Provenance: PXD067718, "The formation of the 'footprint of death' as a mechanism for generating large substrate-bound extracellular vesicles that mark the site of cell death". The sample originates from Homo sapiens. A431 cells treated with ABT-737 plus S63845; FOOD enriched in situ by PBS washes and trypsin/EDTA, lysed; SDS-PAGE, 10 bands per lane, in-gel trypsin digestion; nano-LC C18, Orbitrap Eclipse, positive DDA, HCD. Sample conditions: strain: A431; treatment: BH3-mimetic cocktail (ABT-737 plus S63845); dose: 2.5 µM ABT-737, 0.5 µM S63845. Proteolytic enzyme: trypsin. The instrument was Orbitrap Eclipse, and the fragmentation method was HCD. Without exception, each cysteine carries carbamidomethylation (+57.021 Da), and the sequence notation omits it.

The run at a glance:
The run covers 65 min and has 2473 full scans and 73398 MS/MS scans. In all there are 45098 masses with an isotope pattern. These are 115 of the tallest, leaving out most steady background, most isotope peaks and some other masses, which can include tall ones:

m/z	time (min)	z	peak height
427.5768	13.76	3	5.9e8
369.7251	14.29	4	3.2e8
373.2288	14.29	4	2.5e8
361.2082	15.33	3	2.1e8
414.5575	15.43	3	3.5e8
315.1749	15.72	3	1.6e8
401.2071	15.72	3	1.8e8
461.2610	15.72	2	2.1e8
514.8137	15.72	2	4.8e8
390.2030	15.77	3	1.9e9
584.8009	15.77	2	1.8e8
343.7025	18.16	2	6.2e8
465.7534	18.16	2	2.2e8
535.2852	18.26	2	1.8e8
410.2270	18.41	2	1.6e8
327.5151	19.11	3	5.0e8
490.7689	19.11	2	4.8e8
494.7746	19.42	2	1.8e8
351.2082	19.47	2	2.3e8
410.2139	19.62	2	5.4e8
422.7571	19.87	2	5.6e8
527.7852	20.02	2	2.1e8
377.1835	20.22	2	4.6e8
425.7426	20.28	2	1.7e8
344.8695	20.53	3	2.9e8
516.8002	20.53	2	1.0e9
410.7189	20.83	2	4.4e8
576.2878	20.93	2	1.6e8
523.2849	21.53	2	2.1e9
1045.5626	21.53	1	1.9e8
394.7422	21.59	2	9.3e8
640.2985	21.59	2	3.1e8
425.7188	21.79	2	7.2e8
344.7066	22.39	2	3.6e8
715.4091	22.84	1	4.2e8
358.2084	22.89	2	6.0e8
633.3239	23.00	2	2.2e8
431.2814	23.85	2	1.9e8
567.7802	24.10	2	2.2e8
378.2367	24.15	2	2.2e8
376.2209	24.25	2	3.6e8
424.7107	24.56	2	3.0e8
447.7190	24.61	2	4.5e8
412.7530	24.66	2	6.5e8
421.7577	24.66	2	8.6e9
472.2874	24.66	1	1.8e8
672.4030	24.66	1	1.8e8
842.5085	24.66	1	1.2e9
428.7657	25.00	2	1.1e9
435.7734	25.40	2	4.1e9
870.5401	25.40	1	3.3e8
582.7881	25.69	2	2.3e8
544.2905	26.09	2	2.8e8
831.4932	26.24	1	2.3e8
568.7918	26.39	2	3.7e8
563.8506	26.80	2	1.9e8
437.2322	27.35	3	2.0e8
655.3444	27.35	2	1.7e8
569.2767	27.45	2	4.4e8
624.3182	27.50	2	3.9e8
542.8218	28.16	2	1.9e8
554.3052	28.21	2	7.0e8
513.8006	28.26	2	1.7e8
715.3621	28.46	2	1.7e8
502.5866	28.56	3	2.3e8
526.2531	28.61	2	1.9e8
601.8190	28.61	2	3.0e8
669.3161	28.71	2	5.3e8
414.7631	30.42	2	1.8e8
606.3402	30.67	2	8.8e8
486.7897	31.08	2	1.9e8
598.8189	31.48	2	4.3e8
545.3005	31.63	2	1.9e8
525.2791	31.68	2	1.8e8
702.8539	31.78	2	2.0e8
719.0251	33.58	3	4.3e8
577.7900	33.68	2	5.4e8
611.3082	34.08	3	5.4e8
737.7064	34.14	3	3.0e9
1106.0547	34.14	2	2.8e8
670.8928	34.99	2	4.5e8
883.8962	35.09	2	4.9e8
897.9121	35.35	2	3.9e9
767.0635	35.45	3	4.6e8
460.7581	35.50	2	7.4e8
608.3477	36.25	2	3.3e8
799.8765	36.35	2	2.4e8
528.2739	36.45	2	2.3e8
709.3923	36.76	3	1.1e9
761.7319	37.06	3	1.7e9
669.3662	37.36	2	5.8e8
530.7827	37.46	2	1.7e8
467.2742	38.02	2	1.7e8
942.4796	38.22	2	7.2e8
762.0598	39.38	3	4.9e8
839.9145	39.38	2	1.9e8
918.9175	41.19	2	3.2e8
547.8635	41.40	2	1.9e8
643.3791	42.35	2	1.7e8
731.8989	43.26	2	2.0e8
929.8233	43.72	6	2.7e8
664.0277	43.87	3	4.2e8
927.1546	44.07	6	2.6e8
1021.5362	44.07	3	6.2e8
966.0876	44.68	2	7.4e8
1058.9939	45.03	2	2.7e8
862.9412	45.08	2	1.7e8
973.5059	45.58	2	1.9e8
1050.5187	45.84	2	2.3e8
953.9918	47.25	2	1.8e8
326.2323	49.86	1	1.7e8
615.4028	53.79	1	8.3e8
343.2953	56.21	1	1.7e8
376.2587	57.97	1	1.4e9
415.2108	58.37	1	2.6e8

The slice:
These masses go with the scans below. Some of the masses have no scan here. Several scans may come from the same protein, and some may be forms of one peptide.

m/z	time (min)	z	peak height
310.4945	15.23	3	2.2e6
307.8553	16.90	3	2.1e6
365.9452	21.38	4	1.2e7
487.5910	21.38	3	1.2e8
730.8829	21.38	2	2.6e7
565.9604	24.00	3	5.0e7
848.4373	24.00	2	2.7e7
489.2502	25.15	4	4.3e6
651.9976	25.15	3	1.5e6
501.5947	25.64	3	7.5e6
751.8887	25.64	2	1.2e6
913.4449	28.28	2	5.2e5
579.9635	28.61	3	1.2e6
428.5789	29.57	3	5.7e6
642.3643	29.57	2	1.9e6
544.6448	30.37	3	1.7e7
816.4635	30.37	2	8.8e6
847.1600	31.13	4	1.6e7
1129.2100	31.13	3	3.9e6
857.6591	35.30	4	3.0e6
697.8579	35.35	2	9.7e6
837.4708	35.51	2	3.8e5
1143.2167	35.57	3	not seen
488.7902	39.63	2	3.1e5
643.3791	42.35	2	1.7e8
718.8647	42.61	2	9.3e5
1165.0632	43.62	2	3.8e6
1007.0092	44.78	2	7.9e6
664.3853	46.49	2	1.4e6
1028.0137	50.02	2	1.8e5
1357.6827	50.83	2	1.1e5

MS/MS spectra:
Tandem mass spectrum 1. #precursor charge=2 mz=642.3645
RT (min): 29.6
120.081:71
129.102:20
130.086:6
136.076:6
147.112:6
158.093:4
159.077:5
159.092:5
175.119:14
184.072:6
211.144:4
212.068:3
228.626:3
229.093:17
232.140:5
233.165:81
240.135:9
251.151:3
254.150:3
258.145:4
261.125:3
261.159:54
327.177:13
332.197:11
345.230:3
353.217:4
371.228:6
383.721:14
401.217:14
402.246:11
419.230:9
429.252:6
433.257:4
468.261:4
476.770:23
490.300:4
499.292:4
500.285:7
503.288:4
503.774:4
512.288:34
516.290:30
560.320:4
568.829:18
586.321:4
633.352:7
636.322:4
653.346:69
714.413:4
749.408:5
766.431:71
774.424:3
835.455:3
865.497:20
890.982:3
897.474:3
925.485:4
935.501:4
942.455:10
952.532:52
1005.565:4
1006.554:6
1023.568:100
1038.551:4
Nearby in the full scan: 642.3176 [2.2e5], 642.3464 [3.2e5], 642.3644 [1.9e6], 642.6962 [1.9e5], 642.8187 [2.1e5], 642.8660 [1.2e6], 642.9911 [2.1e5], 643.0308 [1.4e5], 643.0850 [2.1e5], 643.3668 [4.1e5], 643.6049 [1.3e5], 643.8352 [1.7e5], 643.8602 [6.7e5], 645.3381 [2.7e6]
Call: FLASVLHNGLGR
Estimated confidence: near certain, 99%
Source protein: Large ribosomal subunit protein mL43 (MRPL43, Q8N983)
Matched peaks: 120.081 = immonium F; 158.093 = y1-NH3+; 159.077 = internal AS; 175.119 = y1+; 232.140 = y2+; 233.165 = a2+; 240.135 = internal ASV-H2O; 251.151 = internal LH; 258.145 = internal ASV; 261.159 = b2+; 327.177 = y6++; 332.197 = b3+; 371.228 = internal LASV; 383.721 = y7++; 401.217 = b4-H2O+; 402.246 = y4+; 419.230 = b4+; 433.257 = y8++; 468.261 = y9-NH3++; 476.770 = y9++; 500.285 = b5-H2O+; 503.288 = y10-H2O++; 503.774 = y10-NH3++; 512.288 = y10++; 516.290 = y5+; 560.320 = y11-NH3++; 568.829 = y11++; 633.352 = p-H2O++; 636.322 = y6-NH3+; 653.346 = y6+; 749.408 = y7-NH3+; 766.431 = y7+; 865.497 = y8+; 935.501 = y9-NH3+; 952.532 = y9+; 1005.565 = y10-H2O+; 1006.554 = y10-NH3+; 1023.568 = y10+

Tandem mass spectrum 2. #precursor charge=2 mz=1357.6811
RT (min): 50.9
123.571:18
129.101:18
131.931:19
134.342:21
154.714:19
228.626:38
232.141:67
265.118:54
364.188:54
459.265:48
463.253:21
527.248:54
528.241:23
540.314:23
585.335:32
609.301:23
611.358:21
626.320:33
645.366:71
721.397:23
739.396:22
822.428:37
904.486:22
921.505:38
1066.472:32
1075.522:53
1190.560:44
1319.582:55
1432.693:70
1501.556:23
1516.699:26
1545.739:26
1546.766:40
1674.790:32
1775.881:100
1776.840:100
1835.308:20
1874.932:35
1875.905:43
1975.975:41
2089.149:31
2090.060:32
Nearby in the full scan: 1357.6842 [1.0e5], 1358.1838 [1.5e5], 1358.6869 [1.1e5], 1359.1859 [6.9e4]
Call: TYVYVLTVTEILEDWEDSVNIGR
Estimated confidence: near certain, 99%
Source protein: Diphosphoinositol polyphosphate phosphohydrolase 2 (NUDT4, Q9NZJ9) (or a close relative)
Matched peaks: 232.141 = y2+; 265.118 = b2+; 364.188 = b3+; 459.265 = y4+; 527.248 = b4+; 626.320 = b5+; 645.366 = y6+; 721.397 = b6-H2O+; 739.396 = b6+; 822.428 = b7-H2O+; 921.505 = b8-H2O+; 1075.522 = y9+; 1190.560 = y10+; 1319.582 = y11+; 1432.693 = y12+; 1545.739 = y13+; 1674.790 = y14+; 1874.932 = y16+; 1975.975 = y17+

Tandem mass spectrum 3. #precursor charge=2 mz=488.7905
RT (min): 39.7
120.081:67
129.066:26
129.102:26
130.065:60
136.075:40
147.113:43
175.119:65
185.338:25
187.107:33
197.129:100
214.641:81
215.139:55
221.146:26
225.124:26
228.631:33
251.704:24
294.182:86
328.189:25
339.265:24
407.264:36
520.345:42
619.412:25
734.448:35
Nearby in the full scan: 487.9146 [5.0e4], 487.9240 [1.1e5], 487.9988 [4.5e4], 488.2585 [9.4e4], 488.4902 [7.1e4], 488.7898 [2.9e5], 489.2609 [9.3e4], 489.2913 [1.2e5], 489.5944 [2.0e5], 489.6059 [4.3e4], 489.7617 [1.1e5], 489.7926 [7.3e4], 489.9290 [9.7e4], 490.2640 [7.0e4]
Call: EIDVLIFK
Estimated confidence: near certain, 99%
Source protein: Keratinocyte differentiation factor 1 (KDF1, Q8NAX2) (or a close relative)
Matched peaks: 120.081 = immonium F; 129.102 = y1-H2O+; 147.113 = y1+; 215.139 = a2+; 225.124 = b2-H2O+; 294.182 = y2+; 328.189 = internal IDV; 407.264 = y3+; 520.345 = y4+; 619.412 = y5+; 734.448 = y6+

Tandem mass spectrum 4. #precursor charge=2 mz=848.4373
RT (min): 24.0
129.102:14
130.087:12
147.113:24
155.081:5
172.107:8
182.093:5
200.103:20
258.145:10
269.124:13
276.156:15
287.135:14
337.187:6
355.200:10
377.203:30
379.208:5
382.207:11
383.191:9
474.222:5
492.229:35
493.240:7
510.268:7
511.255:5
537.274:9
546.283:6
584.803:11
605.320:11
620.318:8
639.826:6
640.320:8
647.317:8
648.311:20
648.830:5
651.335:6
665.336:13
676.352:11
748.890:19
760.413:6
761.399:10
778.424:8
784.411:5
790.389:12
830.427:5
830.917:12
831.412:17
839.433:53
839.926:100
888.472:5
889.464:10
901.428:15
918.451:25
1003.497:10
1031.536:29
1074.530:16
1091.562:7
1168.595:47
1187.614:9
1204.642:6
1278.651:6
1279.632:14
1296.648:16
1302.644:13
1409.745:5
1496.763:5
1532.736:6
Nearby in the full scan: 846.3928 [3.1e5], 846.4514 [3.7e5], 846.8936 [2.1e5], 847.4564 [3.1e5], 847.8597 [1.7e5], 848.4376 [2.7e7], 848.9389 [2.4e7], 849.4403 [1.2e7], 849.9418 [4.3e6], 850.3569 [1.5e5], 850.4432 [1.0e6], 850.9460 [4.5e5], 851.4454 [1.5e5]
Call: QASIQHIQNAIDTEK
Estimated confidence: near certain, 99%
Source protein: ATP synthase peripheral stalk subunit b, mitochondrial (ATP5PB, P24539)
Matched peaks: 129.102 = y1-H2O+; 130.087 = y1-NH3+; 147.113 = y1+; 172.107 = a2+; 182.093 = b2-H2O+; 200.103 = b2+; 258.145 = y2-H2O+; 269.124 = b3-H2O+; 276.156 = y2+; 287.135 = b3+; 377.203 = y3+; 379.208 = internal IQH; 382.207 = b4-H2O+; 383.191 = b4-NH3+; 474.222 = y4-H2O+; 492.229 = y4+; 510.268 = b5-H2O+; 511.255 = b5-NH3+; 537.274 = b10-H2O++; 546.283 = b10++; 584.803 = y10++; 605.320 = y5+; 639.826 = y11-H2O++; 640.320 = y11-NH3++; 647.317 = b6-H2O+; 648.311 = b6-NH3+; 648.830 = y11++; 651.335 = b12-H2O++; 665.336 = b6+; 676.352 = y6+; 748.890 = y13++; 760.413 = b7-H2O+; 761.399 = b7-NH3+; 778.424 = b7+; 784.411 = y14++; 790.389 = y7+; 839.433 = p-H2O++; 839.926 = p-NH3++; 888.472 = b8-H2O+; 889.464 = b8-NH3+; 901.428 = y8-NH3+; 918.451 = y8+; 1003.497 = b9-NH3+; 1031.536 = y9+; 1074.530 = b10-NH3+; 1091.562 = b10+; 1168.595 = y10+; 1187.614 = b11-NH3+; 1204.642 = b11+; 1278.651 = y11-H2O+; 1279.632 = y11-NH3+; 1296.648 = y11+; 1302.644 = b12-NH3+; 1409.745 = y12+; 1496.763 = y13+; 1532.736 = b14-NH3+

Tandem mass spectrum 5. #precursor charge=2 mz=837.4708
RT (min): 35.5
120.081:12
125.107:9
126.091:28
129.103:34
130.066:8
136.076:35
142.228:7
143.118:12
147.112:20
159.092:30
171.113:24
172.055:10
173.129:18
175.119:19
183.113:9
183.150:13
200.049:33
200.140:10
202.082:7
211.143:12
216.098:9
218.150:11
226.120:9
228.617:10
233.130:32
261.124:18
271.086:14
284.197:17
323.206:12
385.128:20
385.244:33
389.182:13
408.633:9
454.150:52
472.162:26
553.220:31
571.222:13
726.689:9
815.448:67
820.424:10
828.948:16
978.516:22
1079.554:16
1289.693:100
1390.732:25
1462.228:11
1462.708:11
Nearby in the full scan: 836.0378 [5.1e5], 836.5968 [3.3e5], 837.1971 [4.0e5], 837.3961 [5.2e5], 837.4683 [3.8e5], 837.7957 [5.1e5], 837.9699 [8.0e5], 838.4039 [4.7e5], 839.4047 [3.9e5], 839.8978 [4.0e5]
Call: [+42.0106]-KLTPITYPQGLAMAK
Estimated confidence: toss-up, 55%
Not ruled out: K[+42.0106]LTPITYPQGLAMAK [long shot, 35%]
The fragments leave the site open.
Source protein: Ras-related C3 botulinum toxin substrate 1 (RAC1, P63000)
Matched peaks (best match): 129.103 = y1-H2O+; 136.076 = immonium Y; 143.118 = a1+; 147.112 = y1+; 171.113 = b1+; 183.150 = internal PI-CO; 200.140 = y2-H2O+; 211.143 = internal PI; 218.150 = y2+; 226.120 = internal PQ; 233.130 = internal YP-CO; 261.124 = internal YP; 284.197 = b2+; 385.244 = b3+; 389.182 = internal YPQ; 815.448 = y8+; 828.948 = p-NH3++; 978.516 = y9+; 1079.554 = y10+; 1289.693 = y12+; 1390.732 = y13+

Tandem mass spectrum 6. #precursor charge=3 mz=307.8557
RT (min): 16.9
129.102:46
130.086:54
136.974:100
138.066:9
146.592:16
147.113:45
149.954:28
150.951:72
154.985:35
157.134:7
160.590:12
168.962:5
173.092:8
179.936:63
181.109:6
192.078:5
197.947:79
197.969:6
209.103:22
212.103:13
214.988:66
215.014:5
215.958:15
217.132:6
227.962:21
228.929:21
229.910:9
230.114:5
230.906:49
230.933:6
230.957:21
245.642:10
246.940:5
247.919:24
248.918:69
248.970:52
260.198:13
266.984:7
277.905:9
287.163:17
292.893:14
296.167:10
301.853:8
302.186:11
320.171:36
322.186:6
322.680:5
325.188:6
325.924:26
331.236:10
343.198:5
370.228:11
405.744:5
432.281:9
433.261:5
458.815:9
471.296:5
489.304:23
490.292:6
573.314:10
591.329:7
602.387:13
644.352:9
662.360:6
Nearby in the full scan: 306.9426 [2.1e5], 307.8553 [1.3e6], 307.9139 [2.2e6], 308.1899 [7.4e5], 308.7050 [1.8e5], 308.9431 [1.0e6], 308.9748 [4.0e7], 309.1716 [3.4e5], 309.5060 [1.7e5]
Call: RYLSAALK
Estimated confidence: very likely, 95%
Source protein: BAR/IMD domain-containing adapter protein 2 (BAIAP2, Q9UQB8)
Matched peaks: 129.102 = y1-H2O+; 130.086 = y1-NH3+; 147.113 = y1+; 160.590 = b2++; 212.103 = internal SAA-H2O; 217.132 = b3++; 230.114 = internal SAA; 260.198 = y2+; 287.163 = b5-H2O++; 296.167 = b5++; 301.853 = p-H2O+++; 320.171 = b2+; 322.680 = b6-H2O++; 331.236 = y3+; 343.198 = internal LSAA; 433.261 = b3+; 471.296 = y5-H2O+; 489.304 = y5+; 573.314 = b5-H2O+; 591.329 = b5+; 602.387 = y6+; 644.352 = b6-H2O+; 662.360 = b6+

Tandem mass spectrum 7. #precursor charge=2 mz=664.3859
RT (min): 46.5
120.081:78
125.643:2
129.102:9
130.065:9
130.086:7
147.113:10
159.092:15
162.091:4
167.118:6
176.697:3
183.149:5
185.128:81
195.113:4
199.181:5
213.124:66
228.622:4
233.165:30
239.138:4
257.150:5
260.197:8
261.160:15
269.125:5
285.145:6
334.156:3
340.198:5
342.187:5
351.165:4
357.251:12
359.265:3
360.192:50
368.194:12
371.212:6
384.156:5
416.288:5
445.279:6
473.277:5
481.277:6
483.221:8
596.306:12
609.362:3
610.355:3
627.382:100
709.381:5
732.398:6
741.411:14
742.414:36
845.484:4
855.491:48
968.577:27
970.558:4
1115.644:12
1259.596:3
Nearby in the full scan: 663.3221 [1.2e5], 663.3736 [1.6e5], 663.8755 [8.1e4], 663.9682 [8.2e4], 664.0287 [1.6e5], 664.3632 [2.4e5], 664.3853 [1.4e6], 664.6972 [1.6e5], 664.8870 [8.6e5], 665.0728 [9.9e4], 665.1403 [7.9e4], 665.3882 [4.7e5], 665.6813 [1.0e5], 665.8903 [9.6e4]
Call: [+42.0106]-GLFIIDPNGVIK
Estimated confidence: likely, 80%
Not ruled out: anything else [long shot, 20%]
Source protein: Thioredoxin-dependent peroxide reductase, mitochondrial (PRDX3, P30048), if the peptide is right
Matched peaks: 120.081 = immonium F; 129.102 = y1-H2O+; 130.086 = y1-NH3+; 147.113 = y1+; 185.128 = a2+; 195.113 = b2-H2O+; 213.124 = b2+; 233.165 = internal LF-CO; 260.197 = y2+; 261.160 = internal LF; 269.125 = internal PNG; 359.265 = y3+; 360.192 = b3+; 368.194 = internal PNGV; 416.288 = y4+; 445.279 = a4+; 473.277 = b4+; 481.277 = internal PNGVI; 610.355 = y6-NH3+; 627.382 = y6+; 742.414 = y7+; 855.491 = y8+; 968.577 = y9+; 1115.644 = y10+

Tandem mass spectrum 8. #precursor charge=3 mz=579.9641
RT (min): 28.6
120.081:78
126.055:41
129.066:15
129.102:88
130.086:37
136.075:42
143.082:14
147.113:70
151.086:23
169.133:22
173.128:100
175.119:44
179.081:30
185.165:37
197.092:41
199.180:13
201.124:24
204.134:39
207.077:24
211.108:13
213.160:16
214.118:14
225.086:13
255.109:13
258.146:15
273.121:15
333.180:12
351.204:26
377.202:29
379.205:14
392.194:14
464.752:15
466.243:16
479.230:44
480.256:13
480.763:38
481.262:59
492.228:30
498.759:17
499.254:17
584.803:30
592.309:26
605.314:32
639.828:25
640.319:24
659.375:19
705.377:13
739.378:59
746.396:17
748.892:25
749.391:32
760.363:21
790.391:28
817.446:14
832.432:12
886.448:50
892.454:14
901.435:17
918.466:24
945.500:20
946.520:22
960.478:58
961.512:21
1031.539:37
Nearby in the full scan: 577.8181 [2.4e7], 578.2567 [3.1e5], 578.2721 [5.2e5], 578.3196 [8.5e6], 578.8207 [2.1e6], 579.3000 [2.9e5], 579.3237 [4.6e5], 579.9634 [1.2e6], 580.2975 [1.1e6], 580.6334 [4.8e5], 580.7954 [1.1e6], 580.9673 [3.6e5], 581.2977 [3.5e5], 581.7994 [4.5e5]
Against scan 4, this peptide measures about 42.01 Da heavier. Recurring here: that scan's y3+, y4+, y5+, y7+, y8+, y9+, y10++ and y13++.
Call: [+42.0106]-QASIQHIQNAIDTEK
Estimated confidence: likely, 80%
Not ruled out: anything else [long shot, 20%]
Source protein: ATP synthase peripheral stalk subunit b, mitochondrial (ATP5PB, P24539), if the peptide is right
Matched peaks: 129.102 = y1-H2O+; 130.086 = y1-NH3+; 143.082 = a1+; 147.113 = y1+; 214.118 = a2+; 225.086 = b2-NH3+; 258.146 = y2-H2O+; 377.202 = y3+; 466.243 = b8-NH3++; 492.228 = y4+; 584.803 = y10++; 605.314 = y5+; 639.828 = y11-H2O++; 640.319 = y11-NH3++; 705.377 = y12++; 748.892 = y13++; 749.391 = y13++ iso1; 790.391 = y7+; 901.435 = y8-NH3+; 918.466 = y8+; 1031.539 = y9+

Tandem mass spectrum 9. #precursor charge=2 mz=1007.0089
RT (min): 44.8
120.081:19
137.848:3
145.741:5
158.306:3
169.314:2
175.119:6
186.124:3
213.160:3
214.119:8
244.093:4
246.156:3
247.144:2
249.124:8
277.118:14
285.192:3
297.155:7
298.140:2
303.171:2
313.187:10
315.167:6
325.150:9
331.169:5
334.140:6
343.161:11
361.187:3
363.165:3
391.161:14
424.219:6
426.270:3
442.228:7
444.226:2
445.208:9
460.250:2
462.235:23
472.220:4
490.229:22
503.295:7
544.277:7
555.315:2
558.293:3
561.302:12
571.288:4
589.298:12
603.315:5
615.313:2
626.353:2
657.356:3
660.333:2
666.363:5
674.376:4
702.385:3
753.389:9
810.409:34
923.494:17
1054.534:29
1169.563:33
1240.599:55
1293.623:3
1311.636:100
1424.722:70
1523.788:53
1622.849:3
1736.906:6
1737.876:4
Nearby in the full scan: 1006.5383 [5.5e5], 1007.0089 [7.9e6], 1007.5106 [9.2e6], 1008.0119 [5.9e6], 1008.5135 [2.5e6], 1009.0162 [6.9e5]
Call: FEGGVVIAADMLGSYGSLAR
Estimated confidence: near certain, 99%
Source protein: Proteasome subunit beta type-4 (PSMB4, P28070)
Matched peaks: 120.081 = immonium F; 175.119 = y1+; 213.160 = internal VI; 214.119 = internal GGV; 244.093 = internal EGG; 246.156 = y2+; 249.124 = a2+; 277.118 = b2+; 313.187 = internal GGVV; 334.140 = b3+; 343.161 = internal EGGV; 363.165 = a4+; 391.161 = b4+; 462.235 = a5+; 472.220 = b5-H2O+; 490.229 = b5+; 503.295 = y5+; 561.302 = a6+; 571.288 = b6-H2O+; 589.298 = b6+; 666.363 = y6+; 702.385 = b7+; 753.389 = y7+; 810.409 = y8+; 923.494 = y9+; 1054.534 = y10+; 1169.563 = y11+; 1240.599 = y12+; 1293.623 = y13-H2O+; 1311.636 = y13+; 1424.722 = y14+; 1523.788 = y15+; 1622.849 = y16+; 1736.906 = y18+

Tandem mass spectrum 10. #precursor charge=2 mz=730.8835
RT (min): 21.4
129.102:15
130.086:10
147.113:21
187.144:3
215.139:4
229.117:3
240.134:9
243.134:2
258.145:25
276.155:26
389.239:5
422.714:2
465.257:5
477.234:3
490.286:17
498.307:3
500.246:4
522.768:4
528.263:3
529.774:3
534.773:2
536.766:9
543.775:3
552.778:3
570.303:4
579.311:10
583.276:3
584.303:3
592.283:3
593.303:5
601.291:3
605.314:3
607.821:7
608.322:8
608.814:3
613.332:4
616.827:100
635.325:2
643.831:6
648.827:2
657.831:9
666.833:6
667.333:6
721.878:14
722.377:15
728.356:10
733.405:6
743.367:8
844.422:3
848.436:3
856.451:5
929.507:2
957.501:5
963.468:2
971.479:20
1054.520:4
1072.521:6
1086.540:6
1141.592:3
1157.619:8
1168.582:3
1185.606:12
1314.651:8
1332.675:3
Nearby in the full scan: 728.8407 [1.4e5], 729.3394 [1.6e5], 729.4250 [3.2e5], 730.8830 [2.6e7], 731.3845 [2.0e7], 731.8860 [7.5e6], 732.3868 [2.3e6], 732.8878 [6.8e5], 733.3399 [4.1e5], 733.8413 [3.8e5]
Call: LDLRDDKDTIEK
Estimated confidence: near certain, 99%
Source protein: Ras-related C3 botulinum toxin substrate 1 (RAC1, P63000) (or a close relative)
Matched peaks: 129.102 = y1-H2O+; 130.086 = y1-NH3+; 147.113 = y1+; 187.144 = internal TI-CO; 215.139 = internal TI; 229.117 = b2+; 243.134 = internal IE; 258.145 = y2-H2O+; 276.155 = y2+; 389.239 = y3+; 477.234 = b8-H2O++; 490.286 = y4+; 498.307 = b4+; 500.246 = internal DLRD; 536.766 = b9++; 584.303 = b10-H2O++; 593.303 = b10++; 605.314 = y5+; 607.821 = y10-H2O++; 608.322 = y10-H2O++ iso1; 613.332 = b5+; 616.827 = y10++; 648.827 = b11-H2O++; 657.831 = b11++; 721.878 = p-H2O++; 722.377 = p-H2O++ iso1; 728.356 = b6+; 733.405 = y6+; 848.436 = y7+; 856.451 = b7+; 963.468 = y8+; 971.479 = b8+; 1054.520 = b9-H2O+; 1072.521 = b9+; 1157.619 = a10+; 1168.582 = b10-NH3+; 1185.606 = b10+; 1314.651 = b11+

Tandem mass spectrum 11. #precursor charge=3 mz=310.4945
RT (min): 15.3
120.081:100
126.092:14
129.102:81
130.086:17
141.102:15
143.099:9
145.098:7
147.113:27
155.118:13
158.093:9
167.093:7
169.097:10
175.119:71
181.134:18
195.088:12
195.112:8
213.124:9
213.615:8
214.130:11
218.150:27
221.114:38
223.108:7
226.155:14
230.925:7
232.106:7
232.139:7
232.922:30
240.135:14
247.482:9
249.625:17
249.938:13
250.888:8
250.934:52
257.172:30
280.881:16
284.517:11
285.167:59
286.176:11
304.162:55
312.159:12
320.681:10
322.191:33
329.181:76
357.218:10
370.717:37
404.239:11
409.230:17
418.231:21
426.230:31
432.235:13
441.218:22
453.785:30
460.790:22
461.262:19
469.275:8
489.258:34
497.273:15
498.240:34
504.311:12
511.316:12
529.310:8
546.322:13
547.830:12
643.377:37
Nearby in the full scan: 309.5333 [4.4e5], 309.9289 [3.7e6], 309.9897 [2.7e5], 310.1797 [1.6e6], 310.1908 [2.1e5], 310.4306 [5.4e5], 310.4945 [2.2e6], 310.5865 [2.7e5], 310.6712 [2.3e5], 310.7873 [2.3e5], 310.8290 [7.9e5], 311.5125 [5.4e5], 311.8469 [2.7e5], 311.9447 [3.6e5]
Call: RGAFGHER
Estimated confidence: near certain, 99%
Source protein: Thymidylate kinase (DTYMK, P23919)
Matched peaks: 120.081 = immonium F; 158.093 = y1-NH3+; 175.119 = y1+; 214.130 = b2+; 221.114 = y3++; 249.625 = y4++; 257.172 = a3+; 285.167 = b3+; 304.162 = y2+; 404.239 = a4+; 432.235 = b4+; 441.218 = y3+; 461.262 = a5+; 489.258 = b5+; 498.240 = y4+
Further peaks fit a co-eluting peptide: KEAPAPPKAEAK, 4+, precursor 309.93. Ions: 147.113 = y1+; 218.150 = y2+; 329.181 = b3+; 418.231 = y4+; 497.273 = b5+; 546.322 = y5+; 643.377 = y6+

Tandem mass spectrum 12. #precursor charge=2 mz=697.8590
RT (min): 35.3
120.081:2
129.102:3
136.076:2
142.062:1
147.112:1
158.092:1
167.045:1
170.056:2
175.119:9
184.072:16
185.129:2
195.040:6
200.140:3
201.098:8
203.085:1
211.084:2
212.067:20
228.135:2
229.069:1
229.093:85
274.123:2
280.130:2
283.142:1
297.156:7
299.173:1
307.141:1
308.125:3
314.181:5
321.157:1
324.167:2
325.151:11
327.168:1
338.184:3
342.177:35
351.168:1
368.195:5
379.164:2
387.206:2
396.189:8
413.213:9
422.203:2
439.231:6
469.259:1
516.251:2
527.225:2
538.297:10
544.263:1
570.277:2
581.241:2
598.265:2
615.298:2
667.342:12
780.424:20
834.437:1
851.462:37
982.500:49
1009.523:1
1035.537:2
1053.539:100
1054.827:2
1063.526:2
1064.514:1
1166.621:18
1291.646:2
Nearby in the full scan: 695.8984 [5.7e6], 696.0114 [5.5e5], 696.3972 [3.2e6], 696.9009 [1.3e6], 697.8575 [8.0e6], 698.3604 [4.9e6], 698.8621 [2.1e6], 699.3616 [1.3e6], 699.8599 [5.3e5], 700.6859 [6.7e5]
Call: NNIAMALEVTYR
Estimated confidence: near certain, 99%
Source protein: ATP synthase peripheral stalk subunit b, mitochondrial (ATP5PB, P24539)
Matched peaks: 136.076 = immonium Y; 158.092 = y1-NH3+; 175.119 = y1+; 185.129 = internal IA; 200.140 = internal NI-CO; 201.098 = a2+; 203.085 = internal AM; 211.084 = b2-H2O+; 212.067 = b2-NH3+; 228.135 = internal NI; 229.093 = b2+; 274.123 = internal AMA; 299.173 = internal NIA; 314.181 = a3+; 321.157 = y2-NH3+; 324.167 = b3-H2O+; 325.151 = b3-NH3+; 338.184 = y2+; 342.177 = b3+; 387.206 = internal IAMA; 396.189 = b4-NH3+; 413.213 = b4+; 422.203 = y3-NH3+; 439.231 = y3+; 527.225 = b5-NH3+; 538.297 = y4+; 598.265 = b6-NH3+; 615.298 = b6+; 667.342 = y5+; 780.424 = y6+; 834.437 = y7-NH3+; 851.462 = y7+; 982.500 = y8+; 1035.537 = y9-H2O+; 1053.539 = y9+; 1166.621 = y10+

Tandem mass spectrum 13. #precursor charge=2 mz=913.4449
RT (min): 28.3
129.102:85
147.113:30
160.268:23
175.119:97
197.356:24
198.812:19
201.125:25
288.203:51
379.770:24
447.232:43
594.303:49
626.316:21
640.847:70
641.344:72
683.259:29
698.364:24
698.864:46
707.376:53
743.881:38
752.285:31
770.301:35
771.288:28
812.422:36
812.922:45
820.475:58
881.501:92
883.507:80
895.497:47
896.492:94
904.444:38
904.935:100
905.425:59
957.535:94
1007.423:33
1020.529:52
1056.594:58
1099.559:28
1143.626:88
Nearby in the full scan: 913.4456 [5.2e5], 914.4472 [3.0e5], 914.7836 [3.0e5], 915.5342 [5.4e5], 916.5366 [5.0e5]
Call: SDVEDHSVHLLFSANR
Estimated confidence: near certain, 99%
Source protein: Thymidylate kinase (DTYMK, P23919)
Matched peaks: 175.119 = y1+; 447.232 = y4+; 594.303 = y5+; 640.847 = y11++; 641.344 = y11++ iso1; 683.259 = b6+; 698.364 = y12++; 707.376 = y6+; 752.285 = b7-H2O+; 770.301 = b7+; 812.422 = y14++; 812.922 = y14++ iso1; 820.475 = y7+; 904.444 = p-H2O++; 904.935 = p-NH3++; 957.535 = y8+; 1056.594 = y9+; 1143.626 = y10+

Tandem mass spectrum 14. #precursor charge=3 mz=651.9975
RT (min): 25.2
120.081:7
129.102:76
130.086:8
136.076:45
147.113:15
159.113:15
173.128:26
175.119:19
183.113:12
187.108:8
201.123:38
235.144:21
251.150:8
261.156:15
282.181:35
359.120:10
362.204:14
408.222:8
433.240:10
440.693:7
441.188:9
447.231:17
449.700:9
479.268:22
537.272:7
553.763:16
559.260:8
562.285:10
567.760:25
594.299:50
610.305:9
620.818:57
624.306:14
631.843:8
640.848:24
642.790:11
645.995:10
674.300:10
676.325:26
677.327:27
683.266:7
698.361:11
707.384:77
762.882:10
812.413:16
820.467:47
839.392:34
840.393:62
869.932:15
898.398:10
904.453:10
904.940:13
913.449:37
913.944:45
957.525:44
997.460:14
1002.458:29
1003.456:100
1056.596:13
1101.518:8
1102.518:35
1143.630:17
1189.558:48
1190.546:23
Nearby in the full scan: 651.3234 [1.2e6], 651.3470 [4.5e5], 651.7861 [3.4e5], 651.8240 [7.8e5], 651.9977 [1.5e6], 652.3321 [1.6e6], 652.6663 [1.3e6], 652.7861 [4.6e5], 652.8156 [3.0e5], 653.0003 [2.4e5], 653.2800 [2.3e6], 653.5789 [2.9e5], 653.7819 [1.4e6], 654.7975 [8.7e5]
Against scan 13, this peptide measures about 128.10 Da heavier. Recurring here: that scan's y6+, y7+, y8+, y9+, y10+, y11++, y12++ and y14++. Shifted by that mass: that scan's b7+ to 898.398 (b8+ here).
Call: KSDVEDHSVHLLFSANR
Estimated confidence: near certain, 99%
Source protein: Thymidylate kinase (DTYMK, P23919)
Matched peaks: 120.081 = immonium F; 175.119 = y1+; 440.693 = b8-H2O++; 441.188 = b8-NH3++; 447.231 = y4+; 449.700 = b8++; 479.268 = y8++; 567.760 = b10++; 594.299 = y5+; 624.306 = b11++; 631.843 = y11-H2O++; 640.848 = y11++; 645.995 = p-H2O+++; 674.300 = b6+; 698.361 = y12++; 707.384 = y6+; 762.882 = y13++; 812.413 = y14++; 820.467 = y7+; 869.932 = y15++; 898.398 = b8+; 904.940 = y16-NH3++; 913.449 = y16++; 913.944 = y16++ iso1; 957.525 = y8+; 997.460 = b9+; 1056.596 = y9+; 1143.630 = y10+
Further peaks fit a co-eluting peptide: ISVYYNEATGGK, 2+, precursor 651.32. Ions: 147.113 = y1+; 201.123 = b2+; 261.156 = y3+; 362.204 = y4+; 433.240 = y5+; 562.285 = y6+; 676.325 = y7+; 839.392 = y8+; 1002.458 = y9+; 1101.518 = y10+

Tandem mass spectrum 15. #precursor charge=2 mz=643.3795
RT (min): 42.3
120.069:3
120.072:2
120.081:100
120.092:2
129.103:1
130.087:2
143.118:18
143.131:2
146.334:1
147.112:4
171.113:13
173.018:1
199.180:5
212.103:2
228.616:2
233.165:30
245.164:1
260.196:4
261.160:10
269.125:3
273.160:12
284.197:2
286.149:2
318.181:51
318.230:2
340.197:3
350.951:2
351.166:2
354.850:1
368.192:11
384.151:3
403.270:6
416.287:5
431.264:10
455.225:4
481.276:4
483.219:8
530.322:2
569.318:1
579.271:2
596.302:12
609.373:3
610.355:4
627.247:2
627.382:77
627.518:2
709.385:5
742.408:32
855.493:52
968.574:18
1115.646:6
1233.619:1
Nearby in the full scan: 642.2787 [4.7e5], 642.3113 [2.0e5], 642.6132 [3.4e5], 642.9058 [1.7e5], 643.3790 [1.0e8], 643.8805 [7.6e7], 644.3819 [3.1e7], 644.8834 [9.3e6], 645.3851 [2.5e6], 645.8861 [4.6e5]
Call: GLFIIDPNGVIK
Estimated confidence: near certain, 99%
Source protein: Thioredoxin-dependent peroxide reductase, mitochondrial (PRDX3, P30048)
Matched peaks: 120.081 = immonium F; 129.103 = y1-H2O+; 130.087 = y1-NH3+; 143.118 = a2+; 147.112 = y1+; 171.113 = b2+; 212.103 = internal PN; 233.165 = internal LF-CO; 260.196 = y2+; 261.160 = internal LF; 269.125 = internal PNG; 318.181 = b3+; 368.192 = internal PNGV; 384.151 = internal DPNG; 403.270 = a4+; 416.287 = y4+; 431.264 = b4+; 481.276 = internal PNGVI; 610.355 = y6-NH3+; 627.382 = y6+; 742.408 = y7+; 855.493 = y8+; 968.574 = y9+; 1115.646 = y10+

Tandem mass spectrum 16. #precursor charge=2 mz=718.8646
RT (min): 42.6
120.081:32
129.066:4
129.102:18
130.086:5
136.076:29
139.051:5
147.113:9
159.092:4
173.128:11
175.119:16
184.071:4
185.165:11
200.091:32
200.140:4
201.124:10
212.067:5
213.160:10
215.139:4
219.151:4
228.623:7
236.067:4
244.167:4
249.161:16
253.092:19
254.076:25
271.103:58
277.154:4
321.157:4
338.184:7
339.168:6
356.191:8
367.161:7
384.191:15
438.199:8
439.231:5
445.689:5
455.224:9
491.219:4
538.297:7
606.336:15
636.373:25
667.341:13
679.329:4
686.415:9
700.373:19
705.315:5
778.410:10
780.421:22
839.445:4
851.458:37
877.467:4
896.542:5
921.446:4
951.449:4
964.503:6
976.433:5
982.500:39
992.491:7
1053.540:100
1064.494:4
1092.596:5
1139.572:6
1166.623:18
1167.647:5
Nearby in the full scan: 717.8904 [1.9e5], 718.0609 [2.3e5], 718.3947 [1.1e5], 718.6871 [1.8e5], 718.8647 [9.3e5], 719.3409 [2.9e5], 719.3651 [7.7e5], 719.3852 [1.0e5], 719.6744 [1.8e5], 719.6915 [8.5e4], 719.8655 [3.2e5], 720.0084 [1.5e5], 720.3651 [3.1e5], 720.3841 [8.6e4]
Compared with scan 12, this peptide measures about 42.01 Da heavier. The peaks in common include scan 12's y3+, y4+, y5+, y6+, y7+, y8+, y9+ and y10+. Shifted by that mass: scan 12's b2+ to 271.103, b3+ to 384.191, b4+ to 455.224.
Call: [+42.0106]-NNIAMALEVTYR
Estimated confidence: toss-up, 55%
Not ruled out: anything else [toss-up, 45%]
Source protein: ATP synthase peripheral stalk subunit b, mitochondrial (ATP5PB, P24539), if the peptide is right
Matched peaks: 129.066 = a1+; 136.076 = immonium Y; 173.128 = internal VT-CO; 175.119 = y1+; 201.124 = internal VT; 253.092 = b2-H2O+; 254.076 = b2-NH3+; 271.103 = b2+; 321.157 = y2-NH3+; 338.184 = y2+; 356.191 = a3+; 367.161 = b3-NH3+; 384.191 = b3+; 438.199 = b4-NH3+; 439.231 = y3+; 455.224 = b4+; 538.297 = y4+; 667.341 = y5+; 780.421 = y6+; 851.458 = y7+; 964.503 = y8-H2O+; 982.500 = y8+; 1053.540 = y9+; 1166.623 = y10+

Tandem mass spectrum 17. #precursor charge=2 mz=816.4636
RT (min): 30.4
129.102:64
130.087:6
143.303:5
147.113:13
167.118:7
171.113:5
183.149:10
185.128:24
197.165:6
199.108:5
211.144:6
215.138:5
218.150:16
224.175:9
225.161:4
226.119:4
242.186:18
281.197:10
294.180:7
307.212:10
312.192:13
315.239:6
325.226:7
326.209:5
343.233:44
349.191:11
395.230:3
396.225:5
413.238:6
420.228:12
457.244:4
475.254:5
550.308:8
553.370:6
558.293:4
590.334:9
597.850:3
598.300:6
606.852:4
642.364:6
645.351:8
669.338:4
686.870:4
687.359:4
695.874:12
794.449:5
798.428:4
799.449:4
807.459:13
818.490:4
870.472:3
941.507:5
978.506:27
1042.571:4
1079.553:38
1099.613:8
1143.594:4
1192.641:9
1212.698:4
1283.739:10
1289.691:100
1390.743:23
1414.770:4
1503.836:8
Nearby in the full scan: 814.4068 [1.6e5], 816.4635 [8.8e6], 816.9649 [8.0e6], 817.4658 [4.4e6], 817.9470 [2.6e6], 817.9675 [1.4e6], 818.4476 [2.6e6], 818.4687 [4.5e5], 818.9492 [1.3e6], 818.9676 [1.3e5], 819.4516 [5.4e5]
Call: KLTPITYPQGLAMAK
Estimated confidence: near certain, 99%
Source protein: Ras-related C3 botulinum toxin substrate 1 (RAC1, P63000)
Matched peaks: 129.102 = y1-H2O+; 130.087 = y1-NH3+; 147.113 = y1+; 171.113 = internal GL; 183.149 = internal PI-CO; 185.128 = internal LA; 199.108 = internal TP; 211.144 = internal PI; 215.138 = internal LT; 218.150 = y2+; 224.175 = b2-H2O+; 225.161 = b2-NH3+; 226.119 = internal PQ; 242.186 = b2+; 294.180 = internal LTP-H2O; 312.192 = internal LTP; 315.239 = a3+; 325.226 = b3-H2O+; 326.209 = b3-NH3+; 343.233 = b3+; 349.191 = y3+; 396.225 = internal PQGL; 413.238 = internal TPIT; 420.228 = y4+; 475.254 = internal PITY; 550.308 = b10++; 553.370 = b5+; 590.334 = y6+; 597.850 = b11-H2O++; 598.300 = internal PQGLAM; 606.852 = b11++; 645.351 = y12++; 686.870 = y13-H2O++; 687.359 = y13-NH3++; 695.874 = y13++; 807.459 = p-H2O++; 978.506 = y9+; 1079.553 = y10+; 1099.613 = b10+; 1192.641 = y11+; 1212.698 = b11+; 1283.739 = b12+; 1289.691 = y12+; 1390.743 = y13+; 1414.770 = b13+; 1503.836 = y14+

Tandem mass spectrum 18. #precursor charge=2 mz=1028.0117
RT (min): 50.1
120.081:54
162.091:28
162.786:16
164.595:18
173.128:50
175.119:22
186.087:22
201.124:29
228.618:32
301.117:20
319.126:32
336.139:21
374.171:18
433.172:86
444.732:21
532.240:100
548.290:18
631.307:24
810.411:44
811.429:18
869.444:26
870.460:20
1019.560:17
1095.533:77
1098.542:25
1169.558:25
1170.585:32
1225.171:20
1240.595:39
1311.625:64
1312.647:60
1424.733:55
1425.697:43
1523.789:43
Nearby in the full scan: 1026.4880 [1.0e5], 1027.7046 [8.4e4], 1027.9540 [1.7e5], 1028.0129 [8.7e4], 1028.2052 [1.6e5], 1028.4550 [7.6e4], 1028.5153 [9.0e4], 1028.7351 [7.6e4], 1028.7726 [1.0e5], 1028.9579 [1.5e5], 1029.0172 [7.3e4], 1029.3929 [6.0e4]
Call: [+42.0106]-FEGGVVIAADMLGSYGSLAR
Estimated confidence: long shot, 35%
Not ruled out: anything else [likely, 65%]
Source protein: Proteasome subunit beta type-4 (PSMB4, P28070), if the peptide is right
Matched peaks: 120.081 = immonium F; 162.091 = a1+; 173.128 = internal SL-CO; 175.119 = y1+; 201.124 = internal SL; 301.117 = b2-H2O+; 319.126 = b2+; 433.172 = b4+; 532.240 = b5+; 631.307 = b6+; 810.411 = y8+; 1169.558 = y11+; 1240.595 = y12+; 1311.625 = y13+; 1424.733 = y14+; 1523.789 = y15+

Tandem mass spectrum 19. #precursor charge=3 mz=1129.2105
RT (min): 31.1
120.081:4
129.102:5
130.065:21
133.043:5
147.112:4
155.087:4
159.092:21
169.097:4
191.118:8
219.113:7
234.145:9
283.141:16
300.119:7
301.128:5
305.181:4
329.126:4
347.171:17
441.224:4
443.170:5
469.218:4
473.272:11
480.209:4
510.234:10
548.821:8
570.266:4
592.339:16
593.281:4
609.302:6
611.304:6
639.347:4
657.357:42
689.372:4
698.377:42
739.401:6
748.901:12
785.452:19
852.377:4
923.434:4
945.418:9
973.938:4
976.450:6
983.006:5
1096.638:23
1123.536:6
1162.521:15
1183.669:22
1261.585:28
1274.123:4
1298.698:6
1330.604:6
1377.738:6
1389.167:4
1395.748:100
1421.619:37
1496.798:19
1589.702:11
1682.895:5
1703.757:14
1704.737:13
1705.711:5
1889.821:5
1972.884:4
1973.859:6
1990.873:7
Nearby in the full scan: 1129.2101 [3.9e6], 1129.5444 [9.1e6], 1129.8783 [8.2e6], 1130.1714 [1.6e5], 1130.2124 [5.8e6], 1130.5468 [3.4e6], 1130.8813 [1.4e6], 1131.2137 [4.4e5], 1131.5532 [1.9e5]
Call: AFQYVETHGEVCPANWTPDSPTIKPSPAASK
Estimated confidence: near certain, 99%
Source protein: Thioredoxin-dependent peroxide reductase, mitochondrial (PRDX3, P30048)
Matched peaks: 120.081 = immonium F; 129.102 = y1-H2O+; 133.043 = immonium C(cam); 147.112 = y1+; 159.092 = immonium W; 169.097 = internal PA; 191.118 = a2+; 219.113 = b2+; 234.145 = y2+; 283.141 = internal PAN; 300.119 = internal PDS; 301.128 = internal NW; 305.181 = y3+; 329.126 = internal CPA; 347.171 = b3+; 443.170 = internal CPAN; 469.218 = internal PANW; 473.272 = y5+; 510.234 = b4+; 548.821 = y11++; 570.266 = internal PANWT; 592.339 = y12++; 609.302 = b5+; 611.304 = internal PDSPTI; 639.347 = y7-H2O+; 657.357 = y7+; 689.372 = y14-H2O++; 698.377 = y14++; 748.901 = y15++; 785.452 = y8+; 852.377 = b15++; 945.418 = b16++; 976.450 = b8+; 983.006 = y19++; 1096.638 = y11+; 1123.536 = p-NH3+++; 1162.521 = b10+; 1183.669 = y12+; 1261.585 = b11+; 1274.123 = y24++; 1298.698 = y13+; 1377.738 = y14-H2O+; 1389.167 = y26++; 1395.748 = y14+; 1421.619 = b12+; 1496.798 = y15+; 1589.702 = b14+; 1703.757 = b15+; 1889.821 = b16+; 1973.859 = b17-NH3+; 1990.873 = b17+

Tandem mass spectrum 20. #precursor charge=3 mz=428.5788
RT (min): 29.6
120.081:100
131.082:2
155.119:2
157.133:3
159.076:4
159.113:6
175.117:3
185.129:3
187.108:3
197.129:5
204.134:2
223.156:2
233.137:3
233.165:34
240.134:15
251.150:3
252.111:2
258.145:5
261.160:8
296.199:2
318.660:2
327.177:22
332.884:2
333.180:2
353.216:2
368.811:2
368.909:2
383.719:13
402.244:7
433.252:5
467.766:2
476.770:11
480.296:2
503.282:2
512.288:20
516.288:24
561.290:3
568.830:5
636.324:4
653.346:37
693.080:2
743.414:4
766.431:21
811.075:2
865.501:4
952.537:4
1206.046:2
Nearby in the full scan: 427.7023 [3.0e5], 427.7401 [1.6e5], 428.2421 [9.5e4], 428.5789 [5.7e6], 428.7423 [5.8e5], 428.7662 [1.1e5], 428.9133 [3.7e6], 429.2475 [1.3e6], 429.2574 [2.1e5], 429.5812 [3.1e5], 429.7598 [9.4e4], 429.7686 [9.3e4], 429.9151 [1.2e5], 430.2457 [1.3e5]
The same neutral mass as scan 1, in a different charge state and at about the same time. The peaks in common include scan 1's y7+, y7++, y8+, y8++, y9+, y9++, y10++ and y11++.
Call: FLASVLHNGLGR
Estimated confidence: near certain, 99%
Source protein: Large ribosomal subunit protein mL43 (MRPL43, Q8N983)
Matched peaks: 120.081 = immonium F; 131.082 = internal AS-CO; 157.133 = internal LA-CO; 159.076 = internal AS; 159.113 = internal SV-CO; 175.117 = y1+; 185.129 = internal LA; 187.108 = internal SV; 223.156 = internal LH-CO; 233.165 = a2+; 240.134 = internal ASV-H2O; 251.150 = internal LH; 252.111 = internal HN; 258.145 = internal ASV; 261.160 = b2+; 318.660 = y6-NH3++; 327.177 = y6++; 383.719 = y7++; 402.244 = y4+; 433.252 = y8++; 467.766 = y9-H2O++; 476.770 = y9++; 503.282 = y10-H2O++; 512.288 = y10++; 516.288 = y5+; 568.830 = y11++; 636.324 = y6-NH3+; 653.346 = y6+; 766.431 = y7+; 865.501 = y8+; 952.537 = y9+

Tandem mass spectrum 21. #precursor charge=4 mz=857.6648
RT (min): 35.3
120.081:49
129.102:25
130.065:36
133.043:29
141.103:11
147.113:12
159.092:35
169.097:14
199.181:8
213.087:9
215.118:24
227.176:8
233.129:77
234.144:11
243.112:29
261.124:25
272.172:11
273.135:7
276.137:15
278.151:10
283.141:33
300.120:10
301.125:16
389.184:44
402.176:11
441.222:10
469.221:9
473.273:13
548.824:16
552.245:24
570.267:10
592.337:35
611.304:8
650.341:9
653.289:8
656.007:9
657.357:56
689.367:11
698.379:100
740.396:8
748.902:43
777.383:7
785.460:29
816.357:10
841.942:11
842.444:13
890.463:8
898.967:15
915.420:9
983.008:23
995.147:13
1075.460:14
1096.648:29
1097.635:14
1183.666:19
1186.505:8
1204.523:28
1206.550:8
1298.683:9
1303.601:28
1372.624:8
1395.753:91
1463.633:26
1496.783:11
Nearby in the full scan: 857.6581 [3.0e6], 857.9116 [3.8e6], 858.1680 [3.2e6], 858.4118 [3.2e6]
Compared with scan 19, this peptide measures about 42.02 Da heavier. The peaks in common include scan 19's y12+, y12++, y13+, y14+, y14++, y15+, y15++ and y19++. Shifted by that mass: scan 19's b3+ to 389.184, b4+ to 552.245, b10+ to 1204.523, b11+ to 1303.601, b12+ to 1463.633.
Call: [+42.0106]-AFQYVETHGEVCPANWTPDSPTIKPSPAASK
Estimated confidence: likely, 75%
Not ruled out: anything else [long shot, 25%]
Source protein: Thioredoxin-dependent peroxide reductase, mitochondrial (PRDX3, P30048), if the peptide is right
Matched peaks: 120.081 = immonium F; 129.102 = y1-H2O+; 133.043 = immonium C(cam); 141.103 = internal PA-CO; 147.113 = y1+; 159.092 = immonium W; 169.097 = internal PA; 213.087 = internal PD; 233.129 = a2+; 234.144 = y2+; 243.112 = b2-H2O+; 261.124 = b2+; 276.137 = internal FQ; 283.141 = internal PAN; 300.120 = internal PDS; 389.184 = b3+; 402.176 = internal NWT; 469.221 = internal PANW; 473.273 = y5+; 548.824 = y11++; 552.245 = b4+; 570.267 = internal PANWT; 592.337 = y12++; 611.304 = internal PDSPTI; 657.357 = y7+; 689.367 = y14-H2O++; 698.379 = y14++; 740.396 = y15-NH3++; 748.902 = y15++; 785.460 = y8+; 816.357 = b14++; 841.942 = y16++; 842.444 = y16++ iso1; 890.463 = y17-NH3++; 898.967 = y17++; 983.008 = y19++; 1096.648 = y11+; 1183.666 = y12+; 1186.505 = b10-H2O+; 1204.523 = b10+; 1298.683 = y13+; 1303.601 = b11+; 1395.753 = y14+; 1463.633 = b12+; 1496.783 = y15+

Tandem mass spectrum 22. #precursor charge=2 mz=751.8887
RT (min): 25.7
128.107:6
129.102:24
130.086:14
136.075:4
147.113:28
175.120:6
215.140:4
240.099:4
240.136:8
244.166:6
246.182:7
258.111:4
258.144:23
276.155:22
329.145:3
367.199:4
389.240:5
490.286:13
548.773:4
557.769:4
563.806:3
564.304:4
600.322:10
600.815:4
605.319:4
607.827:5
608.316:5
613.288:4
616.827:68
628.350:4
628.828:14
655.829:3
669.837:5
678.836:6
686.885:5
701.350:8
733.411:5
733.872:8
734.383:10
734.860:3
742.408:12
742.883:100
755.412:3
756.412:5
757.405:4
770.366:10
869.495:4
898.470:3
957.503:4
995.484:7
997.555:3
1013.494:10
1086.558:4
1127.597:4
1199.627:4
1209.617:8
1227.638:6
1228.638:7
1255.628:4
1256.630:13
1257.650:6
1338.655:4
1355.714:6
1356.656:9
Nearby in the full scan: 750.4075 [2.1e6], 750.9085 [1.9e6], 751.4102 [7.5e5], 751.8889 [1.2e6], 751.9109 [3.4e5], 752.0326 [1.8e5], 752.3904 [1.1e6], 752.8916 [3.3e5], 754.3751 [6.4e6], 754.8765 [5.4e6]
Against scan 10, this peptide measures about 42.01 Da heavier. The peaks in common include scan 10's y1+, y2+, y3+, y4+, y5+, y6+ and y10++. Moved by the same mass, divided by the ion's charge: that scan's b6+ to 770.366, b7+ to 898.470, b8+ to 1013.494, b9++ to 557.769, b10+ to 1227.638.
Call: [+42.0106]-LDLRDDKDTIEK
Estimated confidence: very likely, 85%
Not ruled out: anything else [long shot, 15%]
Source protein: Ras-related C3 botulinum toxin substrate 1 (RAC1, P63000) (or a close relative)
Matched peaks: 128.107 = a1+; 129.102 = y1-H2O+; 130.086 = y1-NH3+; 147.113 = y1+; 215.140 = internal TI; 258.144 = y2-H2O+; 276.155 = y2+; 389.240 = y3+; 490.286 = y4+; 548.773 = b9-H2O++; 557.769 = b9++; 605.319 = y5+; 607.827 = y10-H2O++; 608.316 = y10-NH3++; 616.827 = y10++; 669.837 = b11-H2O++; 678.836 = b11++; 733.411 = y6+; 742.883 = p-H2O++; 770.366 = b6+; 898.470 = b7+; 995.484 = b8-H2O+; 1013.494 = b8+; 1199.627 = a10+; 1209.617 = b10-H2O+; 1227.638 = b10+; 1228.638 = b10+ iso1; 1338.655 = b11-H2O+; 1356.656 = b11+

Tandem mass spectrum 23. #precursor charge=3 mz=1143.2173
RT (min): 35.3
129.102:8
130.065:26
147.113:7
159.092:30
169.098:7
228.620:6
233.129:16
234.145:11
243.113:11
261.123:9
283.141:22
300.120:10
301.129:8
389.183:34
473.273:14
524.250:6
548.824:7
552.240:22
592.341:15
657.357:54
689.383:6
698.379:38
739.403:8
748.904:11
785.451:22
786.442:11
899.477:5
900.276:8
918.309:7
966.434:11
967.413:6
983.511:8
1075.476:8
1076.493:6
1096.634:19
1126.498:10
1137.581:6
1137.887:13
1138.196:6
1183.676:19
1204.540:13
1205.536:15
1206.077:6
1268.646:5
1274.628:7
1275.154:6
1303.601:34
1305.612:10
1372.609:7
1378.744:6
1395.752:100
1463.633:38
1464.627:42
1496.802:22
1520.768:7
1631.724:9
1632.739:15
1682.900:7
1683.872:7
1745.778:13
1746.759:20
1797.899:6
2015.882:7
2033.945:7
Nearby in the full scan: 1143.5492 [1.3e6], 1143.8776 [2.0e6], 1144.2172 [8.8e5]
Compared with scan 19, this peptide measures about 42.02 Da heavier. The peaks in common include that scan's y11+, y11++, y12+, y12++, y14+, y14++, y15+ and y15++. Shifted by that mass: scan 19's b3+ to 389.183, b10+ to 1204.540, b11+ to 1303.601, b12+ to 1463.633, b14+ to 1631.724.
Call: [+42.0106]-AFQYVETHGEVCPANWTPDSPTIKPSPAASK
Estimated confidence: likely, 65%
Not ruled out: anything else [long shot, 35%]
Source protein: Thioredoxin-dependent peroxide reductase, mitochondrial (PRDX3, P30048), if the peptide is right
Matched peaks: 129.102 = y1-H2O+; 147.113 = y1+; 159.092 = immonium W; 169.098 = internal PA; 233.129 = a2+; 234.145 = y2+; 243.113 = b2-H2O+; 261.123 = b2+; 283.141 = internal PAN; 300.120 = internal PDS; 301.129 = internal NW; 389.183 = b3+; 473.273 = y5+; 524.250 = a4+; 548.824 = y11++; 552.240 = b4+; 592.341 = y12++; 657.357 = y7+; 689.383 = y14-H2O++; 698.379 = y14++; 748.904 = y15++; 785.451 = y8+; 966.434 = b16++; 1075.476 = b9+; 1096.634 = y11+; 1183.676 = y12+; 1204.540 = b10+; 1205.536 = b10+ iso1; 1303.601 = b11+; 1378.744 = y14-NH3+; 1395.752 = y14+; 1463.633 = b12+; 1464.627 = b12+ iso1; 1496.802 = y15+; 1631.724 = b14+; 1632.739 = b30-NH3++; 1682.900 = y16+; 1745.778 = b15+; 2015.882 = b17-NH3+

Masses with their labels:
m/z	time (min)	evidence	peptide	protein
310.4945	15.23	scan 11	RGAFGHER	DTYMK
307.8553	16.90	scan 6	RYLSAALK	BAIAP2
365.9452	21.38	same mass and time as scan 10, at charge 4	LDLRDDKDTIEK	RAC1 (or a close relative)
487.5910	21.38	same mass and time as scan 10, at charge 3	LDLRDDKDTIEK	RAC1 (or a close relative)
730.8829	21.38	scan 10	LDLRDDKDTIEK	RAC1 (or a close relative)
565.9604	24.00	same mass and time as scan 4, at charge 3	QASIQHIQNAIDTEK	ATP5PB
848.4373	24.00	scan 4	QASIQHIQNAIDTEK	ATP5PB
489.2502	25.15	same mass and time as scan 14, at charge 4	KSDVEDHSVHLLFSANR	DTYMK
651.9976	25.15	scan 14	KSDVEDHSVHLLFSANR	DTYMK
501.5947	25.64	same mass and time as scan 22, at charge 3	[+42.0106]-LDLRDDKDTIEK	RAC1 (or a close relative)
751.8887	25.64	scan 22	[+42.0106]-LDLRDDKDTIEK	RAC1 (or a close relative)
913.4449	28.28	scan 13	SDVEDHSVHLLFSANR	DTYMK
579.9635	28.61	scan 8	[+42.0106]-QASIQHIQNAIDTEK (uncertain)	ATP5PB, if the peptide is right
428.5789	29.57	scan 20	FLASVLHNGLGR	MRPL43
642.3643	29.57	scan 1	FLASVLHNGLGR	MRPL43
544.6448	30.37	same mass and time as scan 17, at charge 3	KLTPITYPQGLAMAK	RAC1
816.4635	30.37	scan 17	KLTPITYPQGLAMAK	RAC1
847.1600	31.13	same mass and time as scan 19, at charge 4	AFQYVETHGEVCPANWTPDSPTIKPSPAASK	PRDX3
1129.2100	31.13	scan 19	AFQYVETHGEVCPANWTPDSPTIKPSPAASK	PRDX3
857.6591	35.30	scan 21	[+42.0106]-AFQYVETHGEVCPANWTPDSPTIKPSPAASK (uncertain)	PRDX3, if the peptide is right
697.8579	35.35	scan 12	NNIAMALEVTYR	ATP5PB
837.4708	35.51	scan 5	[+42.0106]-KLTPITYPQGLAMAK (site uncertain)	RAC1
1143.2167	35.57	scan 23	[+42.0106]-AFQYVETHGEVCPANWTPDSPTIKPSPAASK (uncertain)	PRDX3, if the peptide is right
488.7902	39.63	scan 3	EIDVLIFK	KDF1 (or a close relative)
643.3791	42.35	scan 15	GLFIIDPNGVIK	PRDX3
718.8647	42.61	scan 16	[+42.0106]-NNIAMALEVTYR (uncertain)	ATP5PB, if the peptide is right
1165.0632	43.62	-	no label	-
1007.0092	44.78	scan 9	FEGGVVIAADMLGSYGSLAR	PSMB4
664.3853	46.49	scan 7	[+42.0106]-GLFIIDPNGVIK (uncertain)	PRDX3, if the peptide is right
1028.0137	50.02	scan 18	[+42.0106]-FEGGVVIAADMLGSYGSLAR (only a guess)	PSMB4, if the peptide is right
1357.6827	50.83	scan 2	TYVYVLTVTEILEDWEDSVNIGR	NUDT4 (or a close relative)

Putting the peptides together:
- Scans 4 and 12: 2 peptides of ATP synthase peripheral stalk subunit b, mitochondrial (ATP5PB, P24539). These scans cover residues 140-154 and 172-183 of its 256 residues. Scans 8 and 16 may belong here too.
- Scans 5, 10, 17 and 22: 2 peptides of Ras-related C3 botulinum toxin substrate 1 (RAC1, P63000). These scans cover residues 117-128 and 133-147 of its 192 residues. 1 of the peptides could also come from a close relative.
- Scans 11, 13 and 14: 3 peptides of Thymidylate kinase (DTYMK, P23919). These scans cover residues 60-76 and 143-150 of its 212 residues.
- Scans 15 and 19: 2 peptides of Thioredoxin-dependent peroxide reductase, mitochondrial (PRDX3, P30048). These scans cover residues 185-196 and 218-248 of its 256 residues. Scans 7, 21 and 23 may belong here too.